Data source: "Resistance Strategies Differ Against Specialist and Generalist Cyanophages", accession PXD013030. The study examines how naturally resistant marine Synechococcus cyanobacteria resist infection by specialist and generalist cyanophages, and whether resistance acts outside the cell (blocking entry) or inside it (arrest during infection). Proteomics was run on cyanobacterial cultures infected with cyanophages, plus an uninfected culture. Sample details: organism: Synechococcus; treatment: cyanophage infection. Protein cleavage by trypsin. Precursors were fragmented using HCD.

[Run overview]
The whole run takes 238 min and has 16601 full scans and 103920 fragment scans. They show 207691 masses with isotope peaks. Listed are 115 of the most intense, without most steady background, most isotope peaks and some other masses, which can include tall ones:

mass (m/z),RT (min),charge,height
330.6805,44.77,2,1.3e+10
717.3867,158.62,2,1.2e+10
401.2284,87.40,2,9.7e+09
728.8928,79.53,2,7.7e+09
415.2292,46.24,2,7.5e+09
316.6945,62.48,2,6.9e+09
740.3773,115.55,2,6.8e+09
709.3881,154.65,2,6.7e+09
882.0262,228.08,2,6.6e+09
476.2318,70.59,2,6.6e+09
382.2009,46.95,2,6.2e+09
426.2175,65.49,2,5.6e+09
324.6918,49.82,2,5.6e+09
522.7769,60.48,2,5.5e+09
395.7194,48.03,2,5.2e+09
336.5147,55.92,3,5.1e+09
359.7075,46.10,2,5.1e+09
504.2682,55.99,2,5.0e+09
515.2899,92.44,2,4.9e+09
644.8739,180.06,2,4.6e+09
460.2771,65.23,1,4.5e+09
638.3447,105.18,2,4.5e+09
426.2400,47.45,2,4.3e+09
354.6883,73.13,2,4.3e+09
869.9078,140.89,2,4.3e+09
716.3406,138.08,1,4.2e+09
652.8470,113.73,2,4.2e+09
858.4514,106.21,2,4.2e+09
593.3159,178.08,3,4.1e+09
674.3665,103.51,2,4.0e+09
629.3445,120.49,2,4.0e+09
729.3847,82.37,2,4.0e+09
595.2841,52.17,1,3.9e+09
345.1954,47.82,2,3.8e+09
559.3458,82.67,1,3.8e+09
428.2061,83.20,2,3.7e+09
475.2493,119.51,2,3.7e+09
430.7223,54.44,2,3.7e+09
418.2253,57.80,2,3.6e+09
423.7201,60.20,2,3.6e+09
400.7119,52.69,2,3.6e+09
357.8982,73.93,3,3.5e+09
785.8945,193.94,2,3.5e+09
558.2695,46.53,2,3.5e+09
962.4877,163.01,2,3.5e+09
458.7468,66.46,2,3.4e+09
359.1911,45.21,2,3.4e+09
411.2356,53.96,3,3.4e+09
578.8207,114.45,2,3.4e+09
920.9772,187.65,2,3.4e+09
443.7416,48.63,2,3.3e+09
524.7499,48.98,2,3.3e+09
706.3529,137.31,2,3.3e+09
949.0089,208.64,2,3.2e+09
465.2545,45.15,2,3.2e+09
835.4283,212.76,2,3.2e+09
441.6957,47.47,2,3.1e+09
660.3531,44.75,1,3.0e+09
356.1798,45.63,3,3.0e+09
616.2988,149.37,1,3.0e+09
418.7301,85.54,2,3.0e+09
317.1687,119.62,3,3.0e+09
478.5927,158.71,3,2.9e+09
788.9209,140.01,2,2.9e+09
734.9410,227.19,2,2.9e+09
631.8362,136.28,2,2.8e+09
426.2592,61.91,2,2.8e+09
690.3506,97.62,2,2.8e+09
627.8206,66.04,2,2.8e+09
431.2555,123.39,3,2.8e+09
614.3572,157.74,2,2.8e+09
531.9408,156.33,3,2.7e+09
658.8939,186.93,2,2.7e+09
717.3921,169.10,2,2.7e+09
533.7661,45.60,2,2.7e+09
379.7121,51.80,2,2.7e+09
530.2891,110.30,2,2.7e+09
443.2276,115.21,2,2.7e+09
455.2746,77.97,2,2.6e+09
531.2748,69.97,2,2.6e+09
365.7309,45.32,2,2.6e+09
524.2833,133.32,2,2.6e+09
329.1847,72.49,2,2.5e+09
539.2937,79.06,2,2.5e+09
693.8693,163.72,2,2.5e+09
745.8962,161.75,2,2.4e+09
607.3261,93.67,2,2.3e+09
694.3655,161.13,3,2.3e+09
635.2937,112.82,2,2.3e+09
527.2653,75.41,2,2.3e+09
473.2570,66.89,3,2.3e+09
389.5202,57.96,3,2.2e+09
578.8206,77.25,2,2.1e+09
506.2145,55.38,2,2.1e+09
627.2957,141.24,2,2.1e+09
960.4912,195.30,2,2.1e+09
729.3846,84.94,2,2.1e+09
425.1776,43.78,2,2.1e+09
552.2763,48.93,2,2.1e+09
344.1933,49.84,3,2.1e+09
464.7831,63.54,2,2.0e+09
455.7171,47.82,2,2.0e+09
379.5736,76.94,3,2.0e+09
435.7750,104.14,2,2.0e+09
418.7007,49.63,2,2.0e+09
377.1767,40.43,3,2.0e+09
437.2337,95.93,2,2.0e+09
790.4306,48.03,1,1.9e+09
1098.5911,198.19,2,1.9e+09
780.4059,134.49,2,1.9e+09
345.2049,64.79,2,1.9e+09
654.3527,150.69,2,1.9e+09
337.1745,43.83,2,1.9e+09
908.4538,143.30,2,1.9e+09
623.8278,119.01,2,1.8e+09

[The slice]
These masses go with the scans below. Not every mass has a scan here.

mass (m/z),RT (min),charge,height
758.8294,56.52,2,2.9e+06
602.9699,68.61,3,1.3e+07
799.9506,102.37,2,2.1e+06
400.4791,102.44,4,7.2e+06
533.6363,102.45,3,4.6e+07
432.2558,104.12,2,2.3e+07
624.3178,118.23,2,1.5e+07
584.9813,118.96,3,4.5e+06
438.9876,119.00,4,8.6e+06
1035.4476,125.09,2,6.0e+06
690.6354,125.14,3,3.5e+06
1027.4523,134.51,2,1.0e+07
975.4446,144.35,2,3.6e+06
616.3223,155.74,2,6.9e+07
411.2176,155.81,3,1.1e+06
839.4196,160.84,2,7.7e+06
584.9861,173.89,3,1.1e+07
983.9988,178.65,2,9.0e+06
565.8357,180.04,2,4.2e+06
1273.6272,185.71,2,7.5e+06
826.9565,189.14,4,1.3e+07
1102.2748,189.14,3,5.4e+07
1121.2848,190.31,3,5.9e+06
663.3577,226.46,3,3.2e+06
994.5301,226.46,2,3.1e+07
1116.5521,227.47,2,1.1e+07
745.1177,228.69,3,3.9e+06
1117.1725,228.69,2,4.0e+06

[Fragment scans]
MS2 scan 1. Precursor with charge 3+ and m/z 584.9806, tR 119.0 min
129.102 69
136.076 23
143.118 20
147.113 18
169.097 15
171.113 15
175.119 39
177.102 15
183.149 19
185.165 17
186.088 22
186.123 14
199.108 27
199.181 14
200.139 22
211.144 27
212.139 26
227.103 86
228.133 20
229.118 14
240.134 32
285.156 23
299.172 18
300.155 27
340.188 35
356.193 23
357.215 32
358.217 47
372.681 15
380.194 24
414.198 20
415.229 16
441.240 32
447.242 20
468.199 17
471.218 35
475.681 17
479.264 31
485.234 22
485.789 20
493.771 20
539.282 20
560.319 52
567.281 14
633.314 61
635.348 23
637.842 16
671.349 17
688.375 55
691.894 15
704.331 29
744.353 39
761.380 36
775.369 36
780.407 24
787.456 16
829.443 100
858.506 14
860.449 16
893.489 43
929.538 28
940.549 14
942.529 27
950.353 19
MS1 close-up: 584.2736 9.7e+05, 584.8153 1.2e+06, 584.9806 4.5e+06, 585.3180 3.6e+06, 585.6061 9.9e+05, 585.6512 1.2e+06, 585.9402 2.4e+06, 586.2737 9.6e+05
Leading candidate: LEHVPFGLVQGEDGKK
Reliability: 0.90
Peak assignments: 147.11 -> y1 +K, 761.38 -> y7, 860.45 -> y8 +V, 637.84 -> y12^2+, 380.19 -> b3 +LEH, 479.26 -> b4 +V, 240.13 -> b4^2+, 780.41 -> b7 +PFG, 893.49 -> b8 +L, 129.10 -> y1-H2O, 744.35 -> y7-NH3, 372.68 -> y7-NH3^2+, 285.16 -> int VQG, 414.20 -> int VQGE

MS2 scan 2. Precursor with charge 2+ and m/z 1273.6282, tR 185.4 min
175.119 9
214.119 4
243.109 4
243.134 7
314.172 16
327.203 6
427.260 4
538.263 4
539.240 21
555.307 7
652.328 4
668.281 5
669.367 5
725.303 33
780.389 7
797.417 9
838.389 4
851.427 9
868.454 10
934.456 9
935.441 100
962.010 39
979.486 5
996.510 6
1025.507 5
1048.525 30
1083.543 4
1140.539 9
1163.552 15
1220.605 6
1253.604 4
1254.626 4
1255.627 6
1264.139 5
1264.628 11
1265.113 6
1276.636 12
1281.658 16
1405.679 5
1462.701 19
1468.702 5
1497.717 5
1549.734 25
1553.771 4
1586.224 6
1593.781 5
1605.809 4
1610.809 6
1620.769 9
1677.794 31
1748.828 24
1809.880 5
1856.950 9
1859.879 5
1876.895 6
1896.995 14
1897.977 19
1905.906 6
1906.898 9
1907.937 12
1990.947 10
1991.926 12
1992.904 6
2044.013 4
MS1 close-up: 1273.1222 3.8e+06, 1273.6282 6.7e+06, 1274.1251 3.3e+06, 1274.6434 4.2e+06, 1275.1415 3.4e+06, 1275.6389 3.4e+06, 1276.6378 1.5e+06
Leading candidate: IEALQNQAGASGELDLPIGEGC[Carbamidomethyl]FR with an M+1 precursor
Reliability: 0.99
Peak assignments: 175.12 -> y1 +R, 539.24 -> y4 +GC[Carbamidomethyl]F, 668.28 -> y5 +E, 725.30 -> y6 +G, 838.39 -> y7 +I, 935.44 -> y8 +P, 1048.53 -> y9 +L, 1163.55 -> y10 +D, 1276.64 -> y11 +L, 1405.68 -> y12 +E, 1462.70 -> y13 +G, 1549.73 -> y14 +S, 1620.77 -> y15 +A, 1677.79 -> y16 +G, 1748.83 -> y17 +A, 1876.90 -> y18 +Q, 1990.95 -> y19 +N, 243.13 -> b2 +IE, 314.17 -> b3 +A, 427.26 -> b4 +L, 797.42 -> b7 +QNQ, 868.45 -> b8 +A, 996.51 -> b10 +GA, 1083.54 -> b11 +S, 1497.72 -> b15, 1610.81 -> b16 +L, 652.33 -> b6-NH3, 780.39 -> b7-NH3, 851.43 -> b8-NH3, 979.49 -> b10-NH3, 1593.78 -> b16-NH3, 243.11 -> int QN

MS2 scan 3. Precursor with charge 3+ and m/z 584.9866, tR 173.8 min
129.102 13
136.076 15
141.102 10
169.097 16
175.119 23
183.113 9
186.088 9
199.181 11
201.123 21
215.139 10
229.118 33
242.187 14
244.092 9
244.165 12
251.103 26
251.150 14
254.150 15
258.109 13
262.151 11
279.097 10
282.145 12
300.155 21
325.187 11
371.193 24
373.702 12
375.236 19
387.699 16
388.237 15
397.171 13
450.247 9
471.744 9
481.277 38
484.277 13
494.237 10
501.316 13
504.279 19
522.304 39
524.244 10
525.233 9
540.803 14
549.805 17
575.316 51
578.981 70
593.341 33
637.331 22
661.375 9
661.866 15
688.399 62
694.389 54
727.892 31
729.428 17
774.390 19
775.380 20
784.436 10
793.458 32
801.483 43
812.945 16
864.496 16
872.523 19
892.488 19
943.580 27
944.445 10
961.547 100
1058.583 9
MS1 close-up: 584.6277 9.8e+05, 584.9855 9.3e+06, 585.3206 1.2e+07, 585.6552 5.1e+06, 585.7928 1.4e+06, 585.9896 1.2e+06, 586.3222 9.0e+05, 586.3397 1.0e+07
Leading candidate: QGLDQLHPAVTAFLSR
Reliability: 0.99
Peak assignments: 175.12 -> y1 +R, 262.15 -> y2 +S, 375.24 -> y3 +L, 522.30 -> y4 +F, 593.34 -> y5 +A, 694.39 -> y6 +T, 793.46 -> y7 +V, 864.50 -> y8 +A, 961.55 -> y9 +P, 481.28 -> y9^2+, 549.81 -> y10^2+ +H, 727.89 -> y13^2+ +DQL, 784.44 -> y14^2+ +L, 812.95 -> y15^2+ +G, 186.09 -> b2 +QG, 540.80 -> y10-H2O^2+, 661.38 -> y12-H2O^2+, 661.87 -> y12-NH3^2+, 282.15 -> b3-NH3, 397.17 -> b4-NH3, 524.24 -> b5-H2O, 525.23 -> b5-NH3, 637.33 -> b6-H2O, 774.39 -> b7-H2O, 775.38 -> b7-NH3, 387.70 -> b7-H2O^2+, 471.74 -> b9-H2O^2+, 578.98 -> precursor-H2O^3+, 141.10 -> int PA-CO, 169.10 -> int PA, 183.11 -> int VT-H2O, 201.12 -> int VT, 229.12 -> int LD, 244.09 -> int DQ, 251.15 -> int LH, 494.24 -> int DQLH

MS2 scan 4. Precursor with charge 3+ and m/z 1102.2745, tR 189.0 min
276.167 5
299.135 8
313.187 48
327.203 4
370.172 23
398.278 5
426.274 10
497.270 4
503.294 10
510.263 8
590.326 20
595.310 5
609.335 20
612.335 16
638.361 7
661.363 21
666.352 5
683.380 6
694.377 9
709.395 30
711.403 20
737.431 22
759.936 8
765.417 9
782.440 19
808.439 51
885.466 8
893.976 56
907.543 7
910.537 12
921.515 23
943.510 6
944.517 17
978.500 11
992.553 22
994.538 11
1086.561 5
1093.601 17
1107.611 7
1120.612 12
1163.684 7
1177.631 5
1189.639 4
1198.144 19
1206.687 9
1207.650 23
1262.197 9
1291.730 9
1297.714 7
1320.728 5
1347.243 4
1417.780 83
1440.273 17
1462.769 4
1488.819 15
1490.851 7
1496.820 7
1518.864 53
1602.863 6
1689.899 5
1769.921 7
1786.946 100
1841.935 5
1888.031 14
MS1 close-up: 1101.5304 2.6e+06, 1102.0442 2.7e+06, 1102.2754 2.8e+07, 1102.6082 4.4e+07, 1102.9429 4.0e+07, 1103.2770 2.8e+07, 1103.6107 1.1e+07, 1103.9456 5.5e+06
Leading candidate: VNVIGEVAKPGVQQVPSNAPLSQAIFASGGITR
Reliability: 0.99
Peak assignments: 276.17 -> y2 +TR, 503.29 -> y5 +GGI, 590.33 -> y6 +S, 661.36 -> y7 +A, 808.44 -> y8 +F, 921.52 -> y9 +I, 992.55 -> y10 +A, 1120.61 -> y11 +Q, 1207.65 -> y12 +S, 1320.73 -> y13 +L, 1417.78 -> y14 +P, 709.40 -> y14^2+, 1488.82 -> y15 +A, 1602.86 -> y16 +N, 1689.90 -> y17 +S, 1786.95 -> y18 +P, 893.98 -> y18^2+, 943.51 -> y19^2+ +V, 1198.14 -> y24^2+, 1262.20 -> y25^2+ +K, 1297.71 -> y26^2+ +A, 1347.24 -> y27^2+ +V, 1440.27 -> y29^2+ +GE, 1496.82 -> y30^2+ +I, 313.19 -> b3 +VNV, 426.27 -> b4 +I, 612.34 -> b6 +GE, 711.40 -> b7 +V, 782.44 -> b8 +A, 910.54 -> b9 +K, 1163.68 -> b12 +PGV, 1291.73 -> b13 +Q, 1518.86 -> b15 +QV, 759.94 -> b15^2+, 1888.03 -> b19, 944.52 -> b19^2+, 1189.64 -> y12-H2O, 1769.92 -> y18-NH3, 885.47 -> y18-NH3^2+, 595.31 -> b6-NH3, 694.38 -> b7-NH3, 765.42 -> b8-NH3, 398.28 -> a4, 299.14 -> int PSN, 327.20 -> int NVI, 370.17 -> int PSNA, 497.27 -> int PLSQA, 609.34 -> int PGVQQV

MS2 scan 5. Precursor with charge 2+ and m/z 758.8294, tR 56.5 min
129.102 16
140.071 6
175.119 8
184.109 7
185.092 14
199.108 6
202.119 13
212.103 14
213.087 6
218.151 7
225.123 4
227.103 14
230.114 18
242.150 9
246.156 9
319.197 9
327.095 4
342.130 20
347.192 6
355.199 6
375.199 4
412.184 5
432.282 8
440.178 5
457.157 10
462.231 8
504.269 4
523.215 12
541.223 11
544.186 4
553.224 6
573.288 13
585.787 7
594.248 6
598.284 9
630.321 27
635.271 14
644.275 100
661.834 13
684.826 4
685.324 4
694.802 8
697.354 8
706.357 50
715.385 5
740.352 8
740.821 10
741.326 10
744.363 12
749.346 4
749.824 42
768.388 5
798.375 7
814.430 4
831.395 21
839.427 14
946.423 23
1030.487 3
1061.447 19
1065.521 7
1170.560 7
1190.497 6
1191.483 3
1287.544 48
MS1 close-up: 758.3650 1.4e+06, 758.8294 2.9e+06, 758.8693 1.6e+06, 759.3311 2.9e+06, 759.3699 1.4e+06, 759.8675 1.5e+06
Leading candidate: QTPEDN[Deamidated]SNPASEAR
Reliability: 0.99
Peak assignments: 175.12 -> y1 +R, 246.16 -> y2 +A, 375.20 -> y3 +E, 462.23 -> y4 +S, 630.32 -> y6 +PA, 744.36 -> y7 +N, 831.40 -> y8 +S, 946.42 -> y9 +N[Deamidated], 1061.45 -> y10 +D, 1190.50 -> y11 +E, 1287.54 -> y12 +P, 644.28 -> y12^2+, 694.80 -> y13^2+ +T, 230.11 -> b2 +QT, 635.27 -> y12-H2O^2+, 212.10 -> b2-H2O, 213.09 -> b2-NH3, 553.22 -> b5-H2O, 202.12 -> a2, 749.82 -> precursor-H2O^2+, 199.11 -> int TP, 227.10 -> int PE, 342.13 -> int PED, 457.16 -> int PEDN[Deamidated], 544.19 -> int PEDN[Deamidated]S

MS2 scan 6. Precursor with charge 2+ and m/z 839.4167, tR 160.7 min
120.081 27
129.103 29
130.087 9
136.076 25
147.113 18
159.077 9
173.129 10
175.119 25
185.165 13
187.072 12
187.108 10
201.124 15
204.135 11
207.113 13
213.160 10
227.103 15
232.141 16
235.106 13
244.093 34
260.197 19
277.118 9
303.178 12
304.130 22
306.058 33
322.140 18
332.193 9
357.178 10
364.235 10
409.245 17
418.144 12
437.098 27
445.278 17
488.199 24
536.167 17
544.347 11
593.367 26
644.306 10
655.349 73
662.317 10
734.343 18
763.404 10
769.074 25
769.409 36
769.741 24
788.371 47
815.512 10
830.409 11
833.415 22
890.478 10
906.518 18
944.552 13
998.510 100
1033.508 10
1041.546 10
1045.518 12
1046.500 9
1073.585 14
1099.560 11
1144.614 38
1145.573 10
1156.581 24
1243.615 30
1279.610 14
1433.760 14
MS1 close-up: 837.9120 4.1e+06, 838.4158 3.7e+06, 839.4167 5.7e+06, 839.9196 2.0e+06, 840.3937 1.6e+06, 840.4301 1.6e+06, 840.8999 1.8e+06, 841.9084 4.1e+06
Leading candidate: SFSLSGTPLPC[Carbamidomethyl]VEQR
Reliability: 0.99
Peak assignments: 175.12 -> y1 +R, 303.18 -> y2 +Q, 788.37 -> y6, 998.51 -> y8 +PL, 1099.56 -> y9 +T, 1156.58 -> y10 +G, 1243.62 -> y11 +S, 235.11 -> b2 +SF, 322.14 -> b3 +S, 304.13 -> b3-H2O, 662.32 -> b7-H2O, 207.11 -> a2, 830.41 -> precursor-H2O^2+, 357.18 -> int VEQ, 409.25 -> int TPLP, 120.08 -> imm(F)

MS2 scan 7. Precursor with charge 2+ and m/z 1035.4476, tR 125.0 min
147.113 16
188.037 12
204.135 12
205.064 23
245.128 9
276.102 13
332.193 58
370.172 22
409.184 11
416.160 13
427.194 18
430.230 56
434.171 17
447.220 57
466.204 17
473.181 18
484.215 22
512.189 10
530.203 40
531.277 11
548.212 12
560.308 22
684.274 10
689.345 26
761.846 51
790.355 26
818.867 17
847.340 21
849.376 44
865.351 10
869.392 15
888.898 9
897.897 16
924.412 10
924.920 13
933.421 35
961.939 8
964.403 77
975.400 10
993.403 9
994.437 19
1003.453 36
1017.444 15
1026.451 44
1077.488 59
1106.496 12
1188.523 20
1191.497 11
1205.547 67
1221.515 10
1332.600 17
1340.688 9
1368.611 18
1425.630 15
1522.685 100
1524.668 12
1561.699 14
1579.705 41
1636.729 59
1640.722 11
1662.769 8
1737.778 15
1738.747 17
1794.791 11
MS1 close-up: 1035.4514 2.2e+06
Leading candidate: GM[Oxidation]AGTGGPGYQIDC[Carbamidomethyl]EIN[Deamidated]GQK
Reliability: 0.99
Peak assignments: 147.11 -> y1 +K, 332.19 -> y3 +GQ, 447.22 -> y4 +N[Deamidated], 560.31 -> y5 +I, 689.35 -> y6 +E, 849.38 -> y7 +C[Carbamidomethyl], 964.40 -> y8 +D, 1077.49 -> y9 +I, 1205.55 -> y10 +Q, 1368.61 -> y11 +Y, 1425.63 -> y12 +G, 1522.69 -> y13 +P, 761.85 -> y13^2+, 1579.71 -> y14 +G, 790.36 -> y14^2+, 1636.73 -> y15 +G, 818.87 -> y15^2+, 1737.78 -> y16 +T, 869.39 -> y16^2+, 1794.79 -> y17 +G, 897.90 -> y17^2+, 933.42 -> y18^2+ +A, 205.06 -> b2 +GM[Oxidation], 276.10 -> b3 +A, 434.17 -> b5 +GT, 548.21 -> b7 +GG, 865.35 -> b10 +PGY, 993.40 -> b11 +Q, 1106.50 -> b12 +I, 1221.52 -> b13 +D, 1188.52 -> y10-NH3, 1561.70 -> y14-H2O, 888.90 -> y17-H2O^2+, 924.41 -> y18-H2O^2+, 370.17 -> b5-CH4SO, 416.16 -> b5-H2O, 427.19 -> b6-CH4SO, 473.18 -> b6-H2O, 484.22 -> b7-CH4SO, 530.20 -> b7-H2O, 684.27 -> b9-H2O, 847.34 -> b10-H2O, 975.40 -> b11-H2O, 1003.45 -> precursor-CH4SO^2+, 1026.45 -> precursor-H2O^2+, 924.92 -> y18-H2O^2+ iso1

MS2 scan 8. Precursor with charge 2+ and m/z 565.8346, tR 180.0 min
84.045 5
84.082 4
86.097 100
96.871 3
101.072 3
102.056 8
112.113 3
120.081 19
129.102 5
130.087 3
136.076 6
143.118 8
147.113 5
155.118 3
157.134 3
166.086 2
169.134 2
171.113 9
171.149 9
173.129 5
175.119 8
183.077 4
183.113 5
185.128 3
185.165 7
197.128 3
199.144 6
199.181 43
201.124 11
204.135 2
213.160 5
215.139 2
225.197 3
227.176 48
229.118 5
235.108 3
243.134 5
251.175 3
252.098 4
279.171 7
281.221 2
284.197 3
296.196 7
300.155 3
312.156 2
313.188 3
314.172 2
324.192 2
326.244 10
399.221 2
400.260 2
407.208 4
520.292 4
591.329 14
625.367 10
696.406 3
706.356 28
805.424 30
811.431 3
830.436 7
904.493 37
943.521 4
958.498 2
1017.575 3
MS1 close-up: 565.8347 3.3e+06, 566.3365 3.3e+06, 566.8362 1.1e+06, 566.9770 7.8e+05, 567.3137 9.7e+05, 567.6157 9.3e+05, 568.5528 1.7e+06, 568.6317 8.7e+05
Leading candidate: LLVVDALTMR
Reliability: 0.99
Peak assignments: 175.12 -> y1 +R, 407.21 -> y3 +TM, 520.29 -> y4 +L, 591.33 -> y5 +A, 706.36 -> y6 +D, 805.42 -> y7 +V, 904.49 -> y8 +V, 1017.58 -> y9 +L, 227.18 -> b2 +LL, 326.24 -> b3 +V, 199.18 -> a2, 157.13 -> int AL-CO, 171.15 -> int VV-CO, 185.13 -> int AL, 185.17 -> int LV-CO, 197.13 -> int LT-H2O, 199.14 -> int VV, 213.16 -> int LV, 215.14 -> int LT, 300.16 -> int DAL, 314.17 -> int VVD, 399.22 -> int VDAL, 86.10 -> imm(L/I)
Looks chimeric with: EVLVGIEFDAPQGPVK (3+), giving 147.11 -> y1, 229.12 -> b2, 625.37 -> y6, 696.41 -> y7, 811.43 -> y8, 958.50 -> y9

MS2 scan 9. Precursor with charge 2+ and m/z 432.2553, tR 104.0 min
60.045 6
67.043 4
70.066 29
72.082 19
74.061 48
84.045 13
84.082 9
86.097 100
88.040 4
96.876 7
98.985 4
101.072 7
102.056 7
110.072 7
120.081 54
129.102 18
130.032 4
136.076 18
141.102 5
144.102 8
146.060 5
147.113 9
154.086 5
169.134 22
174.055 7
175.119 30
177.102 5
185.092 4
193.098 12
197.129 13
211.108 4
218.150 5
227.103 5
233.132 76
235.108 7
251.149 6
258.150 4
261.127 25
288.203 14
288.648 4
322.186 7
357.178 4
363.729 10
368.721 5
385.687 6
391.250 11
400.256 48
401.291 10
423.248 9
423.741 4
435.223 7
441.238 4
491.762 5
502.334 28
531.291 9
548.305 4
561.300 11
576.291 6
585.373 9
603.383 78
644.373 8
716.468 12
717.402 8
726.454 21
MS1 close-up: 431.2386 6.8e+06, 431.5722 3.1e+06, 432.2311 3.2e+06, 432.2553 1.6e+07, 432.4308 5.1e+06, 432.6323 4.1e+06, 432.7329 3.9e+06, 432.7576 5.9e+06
Leading candidate: M[Oxidation]LTTLIR
Reliability: 0.99
Peak assignments: 175.12 -> y1 +R, 288.20 -> y2 +I, 401.29 -> y3 +L, 502.33 -> y4 +T, 603.38 -> y5 +T, 716.47 -> y6 +L, 261.13 -> b2 +M[Oxidation]L, 585.37 -> y5-H2O, 197.13 -> b2-CH4SO, 233.13 -> a2, 400.26 -> precursor-CH4SO^2+, 423.25 -> precursor-H2O^2+, 423.74 -> precursor-NH3^2+, 74.06 -> imm(T), 86.10 -> imm(L/I)

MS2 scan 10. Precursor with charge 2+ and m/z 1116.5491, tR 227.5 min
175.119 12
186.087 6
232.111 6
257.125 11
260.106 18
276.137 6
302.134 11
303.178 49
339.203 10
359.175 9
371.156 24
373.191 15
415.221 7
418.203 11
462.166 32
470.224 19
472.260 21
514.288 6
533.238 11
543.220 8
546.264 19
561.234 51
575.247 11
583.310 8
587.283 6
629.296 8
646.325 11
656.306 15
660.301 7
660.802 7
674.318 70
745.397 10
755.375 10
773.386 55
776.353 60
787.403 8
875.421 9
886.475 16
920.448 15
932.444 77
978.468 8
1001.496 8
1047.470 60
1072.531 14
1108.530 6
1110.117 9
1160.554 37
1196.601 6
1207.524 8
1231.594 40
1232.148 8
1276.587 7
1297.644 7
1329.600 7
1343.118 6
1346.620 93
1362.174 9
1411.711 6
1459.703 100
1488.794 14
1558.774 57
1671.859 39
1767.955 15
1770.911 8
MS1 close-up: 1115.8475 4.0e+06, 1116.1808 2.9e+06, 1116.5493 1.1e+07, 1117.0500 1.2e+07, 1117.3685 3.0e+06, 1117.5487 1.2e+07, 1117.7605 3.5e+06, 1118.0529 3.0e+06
Leading candidate: SDVC[Carbamidomethyl]VLVIDALDGVTEQDQR
Reliability: 0.99
Peak assignments: 175.12 -> y1 +R, 303.18 -> y2 +Q, 418.20 -> y3 +D, 546.26 -> y4 +Q, 776.35 -> y6 +TE, 875.42 -> y7 +V, 932.44 -> y8 +G, 1047.47 -> y9 +D, 1160.55 -> y10 +L, 1231.59 -> y11 +A, 1346.62 -> y12 +D, 1459.70 -> y13 +I, 1558.77 -> y14 +V, 1671.86 -> y15 +L, 1770.91 -> y16 +V, 302.13 -> b3 +SDV, 462.17 -> b4 +C[Carbamidomethyl], 561.23 -> b5 +V, 674.32 -> b6 +L, 773.39 -> b7 +V, 886.48 -> b8 +I, 1001.50 -> b9 +D, 1072.53 -> b10 +A, 1329.60 -> y12-NH3, 543.22 -> b5-H2O, 656.31 -> b6-H2O, 755.38 -> b7-H2O, 533.24 -> a5, 646.33 -> a6, 745.40 -> a7, 232.11 -> int VC[Carbamidomethyl]-CO, 260.11 -> int VC[Carbamidomethyl], 359.18 -> int VC[Carbamidomethyl]V, 373.19 -> int C[Carbamidomethyl]VL, 472.26 -> int VC[Carbamidomethyl]VL

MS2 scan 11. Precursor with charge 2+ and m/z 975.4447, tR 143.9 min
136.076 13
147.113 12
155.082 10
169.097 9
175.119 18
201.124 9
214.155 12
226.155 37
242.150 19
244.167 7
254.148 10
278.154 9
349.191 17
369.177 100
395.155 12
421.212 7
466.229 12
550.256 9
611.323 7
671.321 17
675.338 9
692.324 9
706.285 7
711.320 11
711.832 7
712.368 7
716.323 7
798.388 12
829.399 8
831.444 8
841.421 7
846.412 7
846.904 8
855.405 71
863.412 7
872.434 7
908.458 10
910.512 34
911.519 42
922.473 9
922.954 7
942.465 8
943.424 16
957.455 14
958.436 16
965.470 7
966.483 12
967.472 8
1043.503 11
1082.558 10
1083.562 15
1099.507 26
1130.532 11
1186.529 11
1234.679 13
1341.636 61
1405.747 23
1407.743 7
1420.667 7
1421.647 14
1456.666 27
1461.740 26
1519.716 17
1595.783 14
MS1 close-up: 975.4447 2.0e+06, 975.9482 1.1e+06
Leading candidate: [Gln->pyro-Glu]-QEPGVDPNSTTETYVAMK
Reliability: 0.99
Peak assignments: 147.11 -> y1 +K, 278.15 -> y2 +M, 349.19 -> y3 +A, 611.32 -> y5 +YV, 712.37 -> y6 +T, 841.42 -> y7 +E, 942.47 -> y8 +T, 1043.50 -> y9 +T, 1130.53 -> y10 +S, 1341.64 -> y12 +PN, 671.32 -> y12^2+, 1456.67 -> y13 +D, 855.41 -> y16^2+ +PGV, 395.16 -> b4, 846.41 -> y16-H2O^2+, 846.90 -> y16-NH3^2+, 254.15 -> int PGV, 369.18 -> int PGVD, 466.23 -> int PGVDP, 136.08 -> imm(Y)

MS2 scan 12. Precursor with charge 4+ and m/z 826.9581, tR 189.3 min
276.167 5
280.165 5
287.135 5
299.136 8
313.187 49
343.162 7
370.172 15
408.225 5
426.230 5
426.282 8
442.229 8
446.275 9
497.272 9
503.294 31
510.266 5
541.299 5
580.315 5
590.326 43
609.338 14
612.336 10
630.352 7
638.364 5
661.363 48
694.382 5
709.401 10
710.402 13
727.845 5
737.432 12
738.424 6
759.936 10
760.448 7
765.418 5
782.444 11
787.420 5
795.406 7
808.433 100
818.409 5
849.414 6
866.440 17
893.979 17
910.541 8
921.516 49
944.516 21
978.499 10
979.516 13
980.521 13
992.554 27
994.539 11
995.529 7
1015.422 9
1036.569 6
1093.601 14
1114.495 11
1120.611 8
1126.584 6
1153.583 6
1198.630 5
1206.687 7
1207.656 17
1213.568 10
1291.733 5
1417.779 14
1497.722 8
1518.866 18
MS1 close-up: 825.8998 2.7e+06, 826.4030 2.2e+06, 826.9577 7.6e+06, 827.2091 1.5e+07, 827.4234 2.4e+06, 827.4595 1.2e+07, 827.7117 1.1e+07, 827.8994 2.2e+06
Same neutral mass as scan 4, in a different charge state and at about the same time. Shared peaks include that scan's y7, y8, y9, y10, y11, y14, y14^2+ and y18^2+.
Leading candidate: VNVIGEVAKPGVQQVPSNAPLSQAIFASGGITR
Reliability: 0.99
Peak assignments: 276.17 -> y2 +TR, 446.28 -> y4 +GI, 503.29 -> y5 +G, 590.33 -> y6 +S, 661.36 -> y7 +A, 808.43 -> y8 +F, 921.52 -> y9 +I, 992.55 -> y10 +A, 1120.61 -> y11 +Q, 1417.78 -> y14 +PLS, 709.40 -> y14^2+, 893.98 -> y18^2+, 313.19 -> b3 +VNV, 612.34 -> b6 +IGE, 782.44 -> b8 +VA, 910.54 -> b9 +K, 1291.73 -> b13, 710.40 -> b14^2+ +Q, 1518.87 -> b15 +V, 759.94 -> b15^2+, 944.52 -> b19^2+, 694.38 -> b7-NH3, 765.42 -> b8-NH3, 287.14 -> int SQA, 299.14 -> int PSN, 370.17 -> int PSNA, 497.27 -> int PLSQA, 510.27 -> int PGVQQ, 609.34 -> int PGVQQV

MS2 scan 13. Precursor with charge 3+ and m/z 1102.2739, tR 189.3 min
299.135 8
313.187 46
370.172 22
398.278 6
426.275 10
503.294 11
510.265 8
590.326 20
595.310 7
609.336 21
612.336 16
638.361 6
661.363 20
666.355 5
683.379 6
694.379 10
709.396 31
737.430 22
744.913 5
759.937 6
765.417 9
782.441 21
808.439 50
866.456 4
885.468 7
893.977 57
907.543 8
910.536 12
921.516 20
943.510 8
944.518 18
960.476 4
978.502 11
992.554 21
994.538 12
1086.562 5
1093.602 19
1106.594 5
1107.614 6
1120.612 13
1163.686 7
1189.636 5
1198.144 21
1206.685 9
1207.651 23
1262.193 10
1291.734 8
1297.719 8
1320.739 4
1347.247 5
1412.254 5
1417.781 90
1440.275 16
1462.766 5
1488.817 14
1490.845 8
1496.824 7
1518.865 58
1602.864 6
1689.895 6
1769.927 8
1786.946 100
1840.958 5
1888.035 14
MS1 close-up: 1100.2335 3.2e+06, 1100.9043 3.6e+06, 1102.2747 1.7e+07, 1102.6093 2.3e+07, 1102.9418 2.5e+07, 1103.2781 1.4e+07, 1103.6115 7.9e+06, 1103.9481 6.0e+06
The same precursor as scan 4 and at about the same time. Shared peaks include that scan's y18^2+, y19^2+, y24^2+, y25^2+, y26^2+, y27^2+, y29^2+ and y30^2+.
Leading candidate: VNVIGEVAKPGVQQVPSNAPLSQAIFASGGITR
Reliability: 0.99
Peak assignments: 503.29 -> y5, 590.33 -> y6 +S, 661.36 -> y7 +A, 808.44 -> y8 +F, 921.52 -> y9 +I, 992.55 -> y10 +A, 1120.61 -> y11 +Q, 1207.65 -> y12 +S, 1320.74 -> y13 +L, 1417.78 -> y14 +P, 709.40 -> y14^2+, 1488.82 -> y15 +A, 744.91 -> y15^2+, 1602.86 -> y16 +N, 1689.90 -> y17 +S, 1786.95 -> y18 +P, 893.98 -> y18^2+, 943.51 -> y19^2+ +V, 1198.14 -> y24^2+, 1262.19 -> y25^2+ +K, 1297.72 -> y26^2+ +A, 1347.25 -> y27^2+ +V, 1440.28 -> y29^2+ +GE, 1496.82 -> y30^2+ +I, 313.19 -> b3 +VNV, 426.28 -> b4 +I, 612.34 -> b6 +GE, 782.44 -> b8 +VA, 910.54 -> b9 +K, 1163.69 -> b12 +PGV, 1291.73 -> b13 +Q, 1518.87 -> b15 +QV, 759.94 -> b15^2+, 1888.04 -> b19, 944.52 -> b19^2+, 1189.64 -> y12-H2O, 1769.93 -> y18-NH3, 885.47 -> y18-NH3^2+, 595.31 -> b6-NH3, 694.38 -> b7-NH3, 765.42 -> b8-NH3, 398.28 -> a4, 299.14 -> int PSN, 370.17 -> int PSNA, 510.27 -> int PGVQQ, 609.34 -> int PGVQQV

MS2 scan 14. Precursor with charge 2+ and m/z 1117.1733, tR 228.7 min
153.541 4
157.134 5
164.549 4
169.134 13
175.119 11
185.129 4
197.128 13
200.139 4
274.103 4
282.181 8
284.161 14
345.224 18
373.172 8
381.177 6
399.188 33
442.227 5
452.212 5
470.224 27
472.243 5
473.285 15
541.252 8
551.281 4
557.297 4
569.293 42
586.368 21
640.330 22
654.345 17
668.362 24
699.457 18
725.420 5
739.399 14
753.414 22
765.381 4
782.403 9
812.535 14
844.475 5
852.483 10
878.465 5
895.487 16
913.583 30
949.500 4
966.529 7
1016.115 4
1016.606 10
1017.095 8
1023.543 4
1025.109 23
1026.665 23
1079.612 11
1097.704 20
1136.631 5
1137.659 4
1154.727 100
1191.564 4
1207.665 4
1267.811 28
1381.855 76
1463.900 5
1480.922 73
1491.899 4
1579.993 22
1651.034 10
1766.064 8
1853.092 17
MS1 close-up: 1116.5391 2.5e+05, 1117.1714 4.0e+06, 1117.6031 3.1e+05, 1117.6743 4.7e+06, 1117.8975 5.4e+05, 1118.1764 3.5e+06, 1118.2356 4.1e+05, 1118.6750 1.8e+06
Leading candidate: AIPVSDAVVNLGALTLLLQGLR
Reliability: 0.99
Peak assignments: 175.12 -> y1 +R, 345.22 -> y3 +GL, 473.29 -> y4 +Q, 586.37 -> y5 +L, 699.46 -> y6 +L, 812.54 -> y7 +L, 913.58 -> y8 +T, 1026.67 -> y9 +L, 1097.70 -> y10 +A, 1154.73 -> y11 +G, 1267.81 -> y12 +L, 1381.86 -> y13 +N, 1480.92 -> y14 +V, 1579.99 -> y15 +V, 1651.03 -> y16 +A, 1766.06 -> y17 +D, 1853.09 -> y18 +S, 1025.11 -> y20^2+ +PV, 185.13 -> b2 +AI, 282.18 -> b3 +P, 654.35 -> b7, 753.41 -> b8 +V, 852.48 -> b9 +V, 966.53 -> b10 +N, 1079.61 -> b11 +L, 1136.63 -> b12 +G, 1207.67 -> b13 +A, 1463.90 -> y14-NH3, 949.50 -> b10-NH3, 157.13 -> a2, 725.42 -> a8, 169.13 -> int PV-CO, 197.13 -> int PV, 274.10 -> int SDA, 284.16 -> int PVS, 373.17 -> int VSDA, 399.19 -> int PVSD, 470.22 -> int PVSDA, 569.29 -> int PVSDAV

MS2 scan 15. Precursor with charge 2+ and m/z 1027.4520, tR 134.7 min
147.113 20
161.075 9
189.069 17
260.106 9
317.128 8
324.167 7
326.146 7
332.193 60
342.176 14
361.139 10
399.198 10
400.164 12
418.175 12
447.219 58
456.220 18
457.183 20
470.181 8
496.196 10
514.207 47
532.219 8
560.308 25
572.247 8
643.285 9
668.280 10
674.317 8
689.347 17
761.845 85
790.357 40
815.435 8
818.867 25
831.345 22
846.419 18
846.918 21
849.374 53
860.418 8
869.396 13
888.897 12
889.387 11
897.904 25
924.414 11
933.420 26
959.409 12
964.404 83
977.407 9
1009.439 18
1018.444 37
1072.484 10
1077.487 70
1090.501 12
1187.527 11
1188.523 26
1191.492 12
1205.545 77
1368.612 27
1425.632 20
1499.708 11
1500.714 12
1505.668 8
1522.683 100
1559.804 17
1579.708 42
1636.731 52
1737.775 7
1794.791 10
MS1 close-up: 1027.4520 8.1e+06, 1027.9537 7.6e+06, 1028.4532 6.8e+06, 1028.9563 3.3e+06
Relative to scan 7, this peptide measures about 15.99 Da lighter. The peaks in common include that scan's y14^2+, y15, y15^2+, y16, y16^2+, y17, y17^2+ and y18^2+. Moved by the same mass: that scan's b2 to 189.07, b3 to 260.11, b5 to 418.18, b7 to 532.22, b11 to 977.41.
Leading candidate: GMAGTGGPGYQIDC[Carbamidomethyl]EIN[Deamidated]GQK
Reliability: 0.99
Peak assignments: 147.11 -> y1 +K, 332.19 -> y3 +GQ, 447.22 -> y4 +N[Deamidated], 560.31 -> y5 +I, 689.35 -> y6 +E, 849.37 -> y7 +C[Carbamidomethyl], 964.40 -> y8 +D, 1077.49 -> y9 +I, 1368.61 -> y11 +YQ, 1425.63 -> y12 +G, 1522.68 -> y13 +P, 761.85 -> y13^2+, 1579.71 -> y14 +G, 790.36 -> y14^2+, 1636.73 -> y15 +G, 818.87 -> y15^2+, 1737.78 -> y16 +T, 869.40 -> y16^2+, 1794.79 -> y17 +G, 897.90 -> y17^2+, 933.42 -> y18^2+ +A, 189.07 -> b2 +GM, 260.11 -> b3 +A, 317.13 -> b4 +G, 418.18 -> b5 +T, 532.22 -> b7 +GG, 977.41 -> b11, 1090.50 -> b12 +I, 1188.52 -> y10-NH3, 1505.67 -> y13-NH3, 888.90 -> y17-H2O^2+, 889.39 -> y17-NH3^2+, 924.41 -> y18-H2O^2+, 400.16 -> b5-H2O, 457.18 -> b6-H2O, 514.21 -> b7-H2O, 668.28 -> b9-H2O, 831.35 -> b10-H2O, 959.41 -> b11-H2O, 1072.48 -> b12-H2O, 161.08 -> a2, 1018.44 -> precursor-H2O^2+, 674.32 -> int PGYQID

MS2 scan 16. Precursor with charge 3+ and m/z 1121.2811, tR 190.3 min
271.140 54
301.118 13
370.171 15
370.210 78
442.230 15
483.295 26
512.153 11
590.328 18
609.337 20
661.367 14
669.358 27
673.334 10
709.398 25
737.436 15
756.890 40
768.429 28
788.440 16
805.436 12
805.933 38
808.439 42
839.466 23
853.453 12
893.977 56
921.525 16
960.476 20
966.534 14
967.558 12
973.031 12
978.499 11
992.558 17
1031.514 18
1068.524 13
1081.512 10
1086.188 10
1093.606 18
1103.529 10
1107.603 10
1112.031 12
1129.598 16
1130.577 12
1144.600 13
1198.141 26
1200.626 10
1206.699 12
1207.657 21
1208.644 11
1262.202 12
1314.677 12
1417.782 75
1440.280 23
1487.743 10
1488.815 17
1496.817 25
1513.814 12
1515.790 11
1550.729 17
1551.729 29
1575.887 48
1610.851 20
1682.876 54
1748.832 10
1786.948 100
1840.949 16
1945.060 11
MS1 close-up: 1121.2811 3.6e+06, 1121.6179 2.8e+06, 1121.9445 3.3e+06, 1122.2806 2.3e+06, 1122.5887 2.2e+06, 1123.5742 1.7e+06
Compared with scan 12, this peptide measures about 57.02 Da heavier. Shared peaks include that scan's y6, y7, y8, y9, y10, y14, y14^2+ and y18^2+. Moved by the same mass: scan 12's b3 to 370.21, b6 to 669.36, b8 to 839.47, b9 to 967.56, b15 to 1575.89.
Leading candidate: [Carbamidomethyl]-VNVIGEVAKPGVQQVPSNAPLSQAIFASGGITR
Reliability: 0.70
Peak assignments: 590.33 -> y6, 661.37 -> y7 +A, 808.44 -> y8 +F, 921.53 -> y9 +I, 992.56 -> y10 +A, 1207.66 -> y12 +SQ, 1417.78 -> y14 +PL, 709.40 -> y14^2+, 1488.82 -> y15 +A, 1786.95 -> y18 +PSN, 893.98 -> y18^2+, 1198.14 -> y24^2+, 1262.20 -> y25^2+ +K, 1440.28 -> y29^2+, 1496.82 -> y30^2+ +I, 271.14 -> b2 +[Carbamidomethyl]-VN, 370.21 -> b3 +V, 483.30 -> b4 +I, 669.36 -> b6 +GE, 768.43 -> b7 +V, 839.47 -> b8 +A, 967.56 -> b9 +K, 1575.89 -> b15, 788.44 -> b15^2+, 1945.06 -> b19, 973.03 -> b19^2+, 370.17 -> int PSNA, 609.34 -> int PGVQQV

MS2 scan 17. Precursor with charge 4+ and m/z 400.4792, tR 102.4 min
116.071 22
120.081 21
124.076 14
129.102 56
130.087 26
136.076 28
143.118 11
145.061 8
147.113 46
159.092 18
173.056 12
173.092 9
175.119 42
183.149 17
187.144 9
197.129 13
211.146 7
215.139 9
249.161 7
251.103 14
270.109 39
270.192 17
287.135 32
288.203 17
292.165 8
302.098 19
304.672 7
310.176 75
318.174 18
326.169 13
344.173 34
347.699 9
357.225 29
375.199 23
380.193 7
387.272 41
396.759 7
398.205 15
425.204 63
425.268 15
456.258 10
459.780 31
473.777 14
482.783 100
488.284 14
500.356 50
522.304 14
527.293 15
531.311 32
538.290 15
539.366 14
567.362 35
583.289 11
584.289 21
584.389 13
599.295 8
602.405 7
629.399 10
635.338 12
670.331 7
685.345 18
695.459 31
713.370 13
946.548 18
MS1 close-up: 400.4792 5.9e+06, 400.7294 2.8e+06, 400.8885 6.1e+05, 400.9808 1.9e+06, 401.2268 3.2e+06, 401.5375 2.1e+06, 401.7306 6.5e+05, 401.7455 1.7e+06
Leading candidate: RLSPIKPGDPIDYK
Reliability: 0.99
Peak assignments: 147.11 -> y1 +K, 310.18 -> y2 +Y, 425.20 -> y3 +D, 538.29 -> y4 +I, 635.34 -> y5 +P, 318.17 -> y5^2+, 270.19 -> b2 +RL, 357.23 -> b3 +S, 567.36 -> b5 +PI, 695.46 -> b6 +K, 396.76 -> b7^2+ +P, 425.27 -> b8^2+ +G, 482.78 -> b9^2+ +D, 531.31 -> b10^2+ +P, 129.10 -> y1-H2O, 130.09 -> y1-NH3, 292.17 -> y2-H2O, 946.55 -> b9-H2O, 473.78 -> b9-H2O^2+, 522.30 -> b10-H2O^2+, 539.37 -> a5, 145.06 -> int GD-CO, 173.06 -> int GD, 183.15 -> int PI-CO, 211.15 -> int PI, 270.11 -> int PGD, 326.17 -> int DPI, 398.21 -> int KPGD, 136.08 -> imm(Y)

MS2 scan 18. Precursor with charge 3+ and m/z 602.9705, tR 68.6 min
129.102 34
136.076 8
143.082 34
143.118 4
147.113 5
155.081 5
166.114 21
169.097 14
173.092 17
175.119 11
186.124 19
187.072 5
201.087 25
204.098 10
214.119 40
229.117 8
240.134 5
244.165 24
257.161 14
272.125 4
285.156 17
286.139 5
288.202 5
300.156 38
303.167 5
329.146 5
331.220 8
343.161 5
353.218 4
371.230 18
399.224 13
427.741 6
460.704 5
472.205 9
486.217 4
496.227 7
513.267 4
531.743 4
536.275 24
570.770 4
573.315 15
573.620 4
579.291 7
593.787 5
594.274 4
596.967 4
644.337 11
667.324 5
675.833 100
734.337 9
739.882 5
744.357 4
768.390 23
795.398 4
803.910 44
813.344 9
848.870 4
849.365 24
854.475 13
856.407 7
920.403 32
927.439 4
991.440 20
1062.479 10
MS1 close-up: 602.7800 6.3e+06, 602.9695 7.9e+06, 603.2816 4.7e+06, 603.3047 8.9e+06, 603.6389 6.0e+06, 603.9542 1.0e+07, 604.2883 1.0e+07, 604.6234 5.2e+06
Leading candidate: AEAGKPLQVYSGC[Carbamidomethyl]DRR
Reliability: 0.90
Peak assignments: 175.12 -> y1 +R, 331.22 -> y2 +R, 166.11 -> y2^2+, 570.77 -> y9^2+, 675.83 -> y11^2+ +PL, 739.88 -> y12^2+ +K, 768.39 -> y13^2+ +G, 803.91 -> y14^2+ +A, 536.28 -> y14^3+, 579.29 -> y15^3+ +E, 201.09 -> b2 +AE, 272.13 -> b3 +A, 329.15 -> b4 +G, 667.32 -> y11-NH3^2+, 795.40 -> y14-NH3^2+, 173.09 -> a2, 596.97 -> precursor-H2O^3+, 257.16 -> int AGK, 136.08 -> imm(Y)

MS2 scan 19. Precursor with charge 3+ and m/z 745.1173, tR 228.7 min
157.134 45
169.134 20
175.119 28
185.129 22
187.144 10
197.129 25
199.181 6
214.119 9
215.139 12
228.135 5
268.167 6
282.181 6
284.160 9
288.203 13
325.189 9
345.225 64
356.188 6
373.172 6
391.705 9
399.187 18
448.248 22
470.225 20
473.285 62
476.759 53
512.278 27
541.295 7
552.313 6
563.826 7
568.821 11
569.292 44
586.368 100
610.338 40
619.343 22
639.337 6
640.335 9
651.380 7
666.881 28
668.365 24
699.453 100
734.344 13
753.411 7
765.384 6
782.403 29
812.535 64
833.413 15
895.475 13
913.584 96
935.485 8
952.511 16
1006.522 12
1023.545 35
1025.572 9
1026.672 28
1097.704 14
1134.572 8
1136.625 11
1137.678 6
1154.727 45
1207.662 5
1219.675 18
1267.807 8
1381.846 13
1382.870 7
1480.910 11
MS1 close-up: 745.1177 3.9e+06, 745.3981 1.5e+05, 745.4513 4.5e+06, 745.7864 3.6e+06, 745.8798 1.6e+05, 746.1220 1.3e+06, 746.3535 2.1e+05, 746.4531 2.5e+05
Same neutral mass as scan 14, in a different charge state and at about the same time. Shared peaks include scan 14's y7, y8, y9, y10, y11, y12, y13 and y14.
Leading candidate: AIPVSDAVVNLGALTLLLQGLR
Reliability: 0.99
Peak assignments: 175.12 -> y1 +R, 288.20 -> y2 +L, 345.23 -> y3 +G, 473.29 -> y4 +Q, 586.37 -> y5 +L, 699.45 -> y6 +L, 812.54 -> y7 +L, 913.58 -> y8 +T, 1026.67 -> y9 +L, 1097.70 -> y10 +A, 1154.73 -> y11 +G, 1267.81 -> y12 +L, 1381.85 -> y13 +N, 1480.91 -> y14 +V, 185.13 -> b2 +AI, 282.18 -> b3 +P, 753.41 -> b8, 1136.63 -> b12, 1207.66 -> b13 +A, 157.13 -> a2, 169.13 -> int PV-CO, 187.14 -> int LT-CO, 197.13 -> int PV, 214.12 -> int VN, 215.14 -> int LT, 228.14 -> int NL, 284.16 -> int PVS, 373.17 -> int VSDA, 399.19 -> int PVSD, 470.23 -> int PVSDA, 569.29 -> int PVSDAV

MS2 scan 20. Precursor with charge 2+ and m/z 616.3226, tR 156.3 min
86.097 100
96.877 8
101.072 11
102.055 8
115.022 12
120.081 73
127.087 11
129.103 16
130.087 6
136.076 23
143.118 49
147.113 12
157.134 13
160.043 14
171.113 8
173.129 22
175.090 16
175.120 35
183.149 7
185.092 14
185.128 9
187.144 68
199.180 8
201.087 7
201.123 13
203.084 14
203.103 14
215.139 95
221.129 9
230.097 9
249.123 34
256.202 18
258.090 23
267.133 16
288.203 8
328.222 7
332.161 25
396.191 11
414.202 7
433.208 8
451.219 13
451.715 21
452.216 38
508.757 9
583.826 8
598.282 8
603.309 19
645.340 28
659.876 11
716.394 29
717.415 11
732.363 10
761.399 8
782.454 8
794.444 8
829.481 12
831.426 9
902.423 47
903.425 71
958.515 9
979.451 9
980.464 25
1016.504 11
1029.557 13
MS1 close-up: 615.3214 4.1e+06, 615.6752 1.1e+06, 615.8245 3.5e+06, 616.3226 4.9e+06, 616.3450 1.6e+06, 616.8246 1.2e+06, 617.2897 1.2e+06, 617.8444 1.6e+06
Leading candidate: AMAELIAEEVR
Reliability: 0.99
Peak assignments: 175.12 -> y1 +R, 603.31 -> y5, 716.39 -> y6 +I, 829.48 -> y7 +L, 958.52 -> y8 +E, 1029.56 -> y9 +A, 203.08 -> b2 +AM, 175.09 -> a2, 86.10 -> imm(L/I), 102.06 -> imm(E)

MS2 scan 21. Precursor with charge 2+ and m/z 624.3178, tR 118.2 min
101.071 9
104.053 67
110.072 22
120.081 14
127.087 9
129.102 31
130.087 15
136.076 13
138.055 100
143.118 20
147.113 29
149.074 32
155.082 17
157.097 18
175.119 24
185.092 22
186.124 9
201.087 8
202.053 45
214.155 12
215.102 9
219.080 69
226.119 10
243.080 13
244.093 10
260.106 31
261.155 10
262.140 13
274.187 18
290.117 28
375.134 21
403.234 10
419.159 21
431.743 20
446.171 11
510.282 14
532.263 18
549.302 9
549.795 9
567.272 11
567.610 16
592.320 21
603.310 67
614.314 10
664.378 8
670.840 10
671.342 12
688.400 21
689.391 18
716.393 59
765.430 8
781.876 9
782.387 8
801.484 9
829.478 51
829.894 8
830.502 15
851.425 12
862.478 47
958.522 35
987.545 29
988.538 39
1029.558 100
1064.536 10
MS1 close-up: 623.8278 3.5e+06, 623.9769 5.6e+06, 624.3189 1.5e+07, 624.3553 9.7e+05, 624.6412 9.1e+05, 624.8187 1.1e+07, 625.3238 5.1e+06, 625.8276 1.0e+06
Relative to scan 20, the neutral mass is about 15.99 Da heavier. The peaks in common include scan 20's y1, y5, y6, y7, y8 and y9. Shifted by that mass: that scan's b2 to 219.08.
Leading candidate: AM[Oxidation]AELIAEEVR
Reliability: 0.99
Peak assignments: 175.12 -> y1 +R, 274.19 -> y2 +V, 403.23 -> y3 +E, 603.31 -> y5 +AE, 716.39 -> y6 +I, 829.48 -> y7 +L, 958.52 -> y8 +E, 1029.56 -> y9 +A, 219.08 -> b2 +AM[Oxidation], 290.12 -> b3 +A, 419.16 -> b4 +E, 155.08 -> b2-CH4SO, 226.12 -> b3-CH4SO, 592.32 -> precursor-CH4SO^2+, 104.05 -> imm(M)
Looks chimeric with: MQDAITNVINK (2+), giving 147.11 -> y1, 260.11 -> b2, 261.16 -> y2, 375.13 -> b3, 446.17 -> b4, 688.40 -> y6, 801.48 -> y7, 987.55 -> y9

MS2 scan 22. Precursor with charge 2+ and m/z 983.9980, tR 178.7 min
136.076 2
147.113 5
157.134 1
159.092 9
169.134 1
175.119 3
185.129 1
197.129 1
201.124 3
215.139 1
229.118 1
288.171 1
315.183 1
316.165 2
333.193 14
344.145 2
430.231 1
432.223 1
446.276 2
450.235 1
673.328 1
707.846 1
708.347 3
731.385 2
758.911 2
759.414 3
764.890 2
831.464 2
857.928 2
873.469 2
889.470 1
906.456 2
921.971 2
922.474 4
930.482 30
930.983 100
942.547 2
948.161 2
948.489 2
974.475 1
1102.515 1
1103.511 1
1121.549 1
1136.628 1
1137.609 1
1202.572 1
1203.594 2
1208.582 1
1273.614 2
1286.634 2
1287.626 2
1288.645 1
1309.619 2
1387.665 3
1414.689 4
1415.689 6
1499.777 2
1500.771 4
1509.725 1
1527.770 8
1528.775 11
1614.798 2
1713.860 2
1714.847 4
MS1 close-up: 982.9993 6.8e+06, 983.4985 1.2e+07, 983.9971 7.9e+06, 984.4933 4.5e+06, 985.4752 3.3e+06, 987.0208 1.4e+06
Leading candidate: VGPVNLNADEQVWLEQR
Reliability: 0.90
Peak assignments: 175.12 -> y1 +R, 432.22 -> y3 +EQ, 731.39 -> y5 +WL, 1202.57 -> y9, 1273.61 -> y10 +A, 1387.67 -> y11 +N, 1500.77 -> y12 +L, 1614.80 -> y13 +N, 1713.86 -> y14 +V, 450.24 -> b5-NH3, 159.09 -> imm(W)

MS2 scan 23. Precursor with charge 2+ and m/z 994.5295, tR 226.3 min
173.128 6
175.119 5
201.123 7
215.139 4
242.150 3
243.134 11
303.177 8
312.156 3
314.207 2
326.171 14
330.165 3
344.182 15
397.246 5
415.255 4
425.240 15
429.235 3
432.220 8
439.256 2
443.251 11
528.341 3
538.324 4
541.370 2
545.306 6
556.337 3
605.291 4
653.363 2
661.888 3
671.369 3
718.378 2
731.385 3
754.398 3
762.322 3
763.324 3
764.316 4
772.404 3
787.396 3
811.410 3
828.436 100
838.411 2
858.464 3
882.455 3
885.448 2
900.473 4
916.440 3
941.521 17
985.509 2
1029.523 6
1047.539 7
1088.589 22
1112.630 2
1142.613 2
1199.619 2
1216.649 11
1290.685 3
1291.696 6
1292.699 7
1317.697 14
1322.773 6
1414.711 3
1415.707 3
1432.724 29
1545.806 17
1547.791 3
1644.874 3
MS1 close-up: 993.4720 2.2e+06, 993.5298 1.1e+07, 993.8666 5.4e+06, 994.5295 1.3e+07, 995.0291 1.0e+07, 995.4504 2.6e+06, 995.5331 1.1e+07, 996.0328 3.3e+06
Leading candidate: LETVIDTQFIPWLEQR
Reliability: 0.98
Peak assignments: 175.12 -> y1 +R, 303.18 -> y2 +Q, 432.22 -> y3 +E, 545.31 -> y4 +L, 731.39 -> y5 +W, 828.44 -> y6 +P, 941.52 -> y7 +I, 1088.59 -> y8 +F, 1216.65 -> y9 +Q, 1317.70 -> y10 +T, 1432.72 -> y11 +D, 1545.81 -> y12 +I, 1644.87 -> y13 +V, 243.13 -> b2 +LE, 344.18 -> b3 +T, 443.25 -> b4 +V, 556.34 -> b5 +I, 772.40 -> b7 +DT, 900.47 -> b8 +Q, 1047.54 -> b9 +F, 811.41 -> y6-NH3, 1199.62 -> y9-NH3, 1414.71 -> y11-H2O, 1415.71 -> y11-NH3, 326.17 -> b3-H2O, 425.24 -> b4-H2O, 538.32 -> b5-H2O, 754.40 -> b7-H2O, 882.46 -> b8-H2O, 1029.52 -> b9-H2O, 1142.61 -> b10-H2O, 215.14 -> a2, 415.26 -> a4, 528.34 -> a5, 173.13 -> int TV-CO, 201.12 -> int TV, 312.16 -> int ETV-H2O, 314.21 -> int TVI, 330.17 -> int ETV, 429.24 -> int TVID

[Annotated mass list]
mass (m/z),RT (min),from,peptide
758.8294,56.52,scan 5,QTPEDN[Deamidated]SNPASEAR
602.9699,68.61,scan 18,AEAGKPLQVYSGC[Carbamidomethyl]DRR
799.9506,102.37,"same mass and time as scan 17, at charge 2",RLSPIKPGDPIDYK
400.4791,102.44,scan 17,RLSPIKPGDPIDYK
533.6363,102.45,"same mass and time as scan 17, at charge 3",RLSPIKPGDPIDYK
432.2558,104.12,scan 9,M[Oxidation]LTTLIR
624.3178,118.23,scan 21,AM[Oxidation]AELIAEEVR
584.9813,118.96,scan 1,LEHVPFGLVQGEDGKK
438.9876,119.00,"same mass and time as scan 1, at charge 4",LEHVPFGLVQGEDGKK
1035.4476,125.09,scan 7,GM[Oxidation]AGTGGPGYQIDC[Carbamidomethyl]EIN[Deamidated]GQK
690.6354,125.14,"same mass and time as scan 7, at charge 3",GM[Oxidation]AGTGGPGYQIDC[Carbamidomethyl]EIN[Deamidated]GQK
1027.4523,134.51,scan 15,GMAGTGGPGYQIDC[Carbamidomethyl]EIN[Deamidated]GQK
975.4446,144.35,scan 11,[Gln->pyro-Glu]-QEPGVDPNSTTETYVAMK
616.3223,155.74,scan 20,AMAELIAEEVR
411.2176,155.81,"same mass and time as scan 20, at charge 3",AMAELIAEEVR
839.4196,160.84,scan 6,SFSLSGTPLPC[Carbamidomethyl]VEQR
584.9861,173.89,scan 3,QGLDQLHPAVTAFLSR
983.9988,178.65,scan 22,VGPVNLNADEQVWLEQR
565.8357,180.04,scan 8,LLVVDALTMR
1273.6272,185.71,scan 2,IEALQNQAGASGELDLPIGEGC[Carbamidomethyl]FR with an M+1 precursor
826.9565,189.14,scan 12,VNVIGEVAKPGVQQVPSNAPLSQAIFASGGITR
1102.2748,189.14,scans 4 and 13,VNVIGEVAKPGVQQVPSNAPLSQAIFASGGITR
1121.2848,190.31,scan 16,[Carbamidomethyl]-VNVIGEVAKPGVQQVPSNAPLSQAIFASGGITR (uncertain)
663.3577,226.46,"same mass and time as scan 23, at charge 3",LETVIDTQFIPWLEQR
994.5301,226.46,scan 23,LETVIDTQFIPWLEQR
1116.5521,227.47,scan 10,SDVC[Carbamidomethyl]VLVIDALDGVTEQDQR
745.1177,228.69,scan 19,AIPVSDAVVNLGALTLLLQGLR
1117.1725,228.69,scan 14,AIPVSDAVVNLGALTLLLQGLR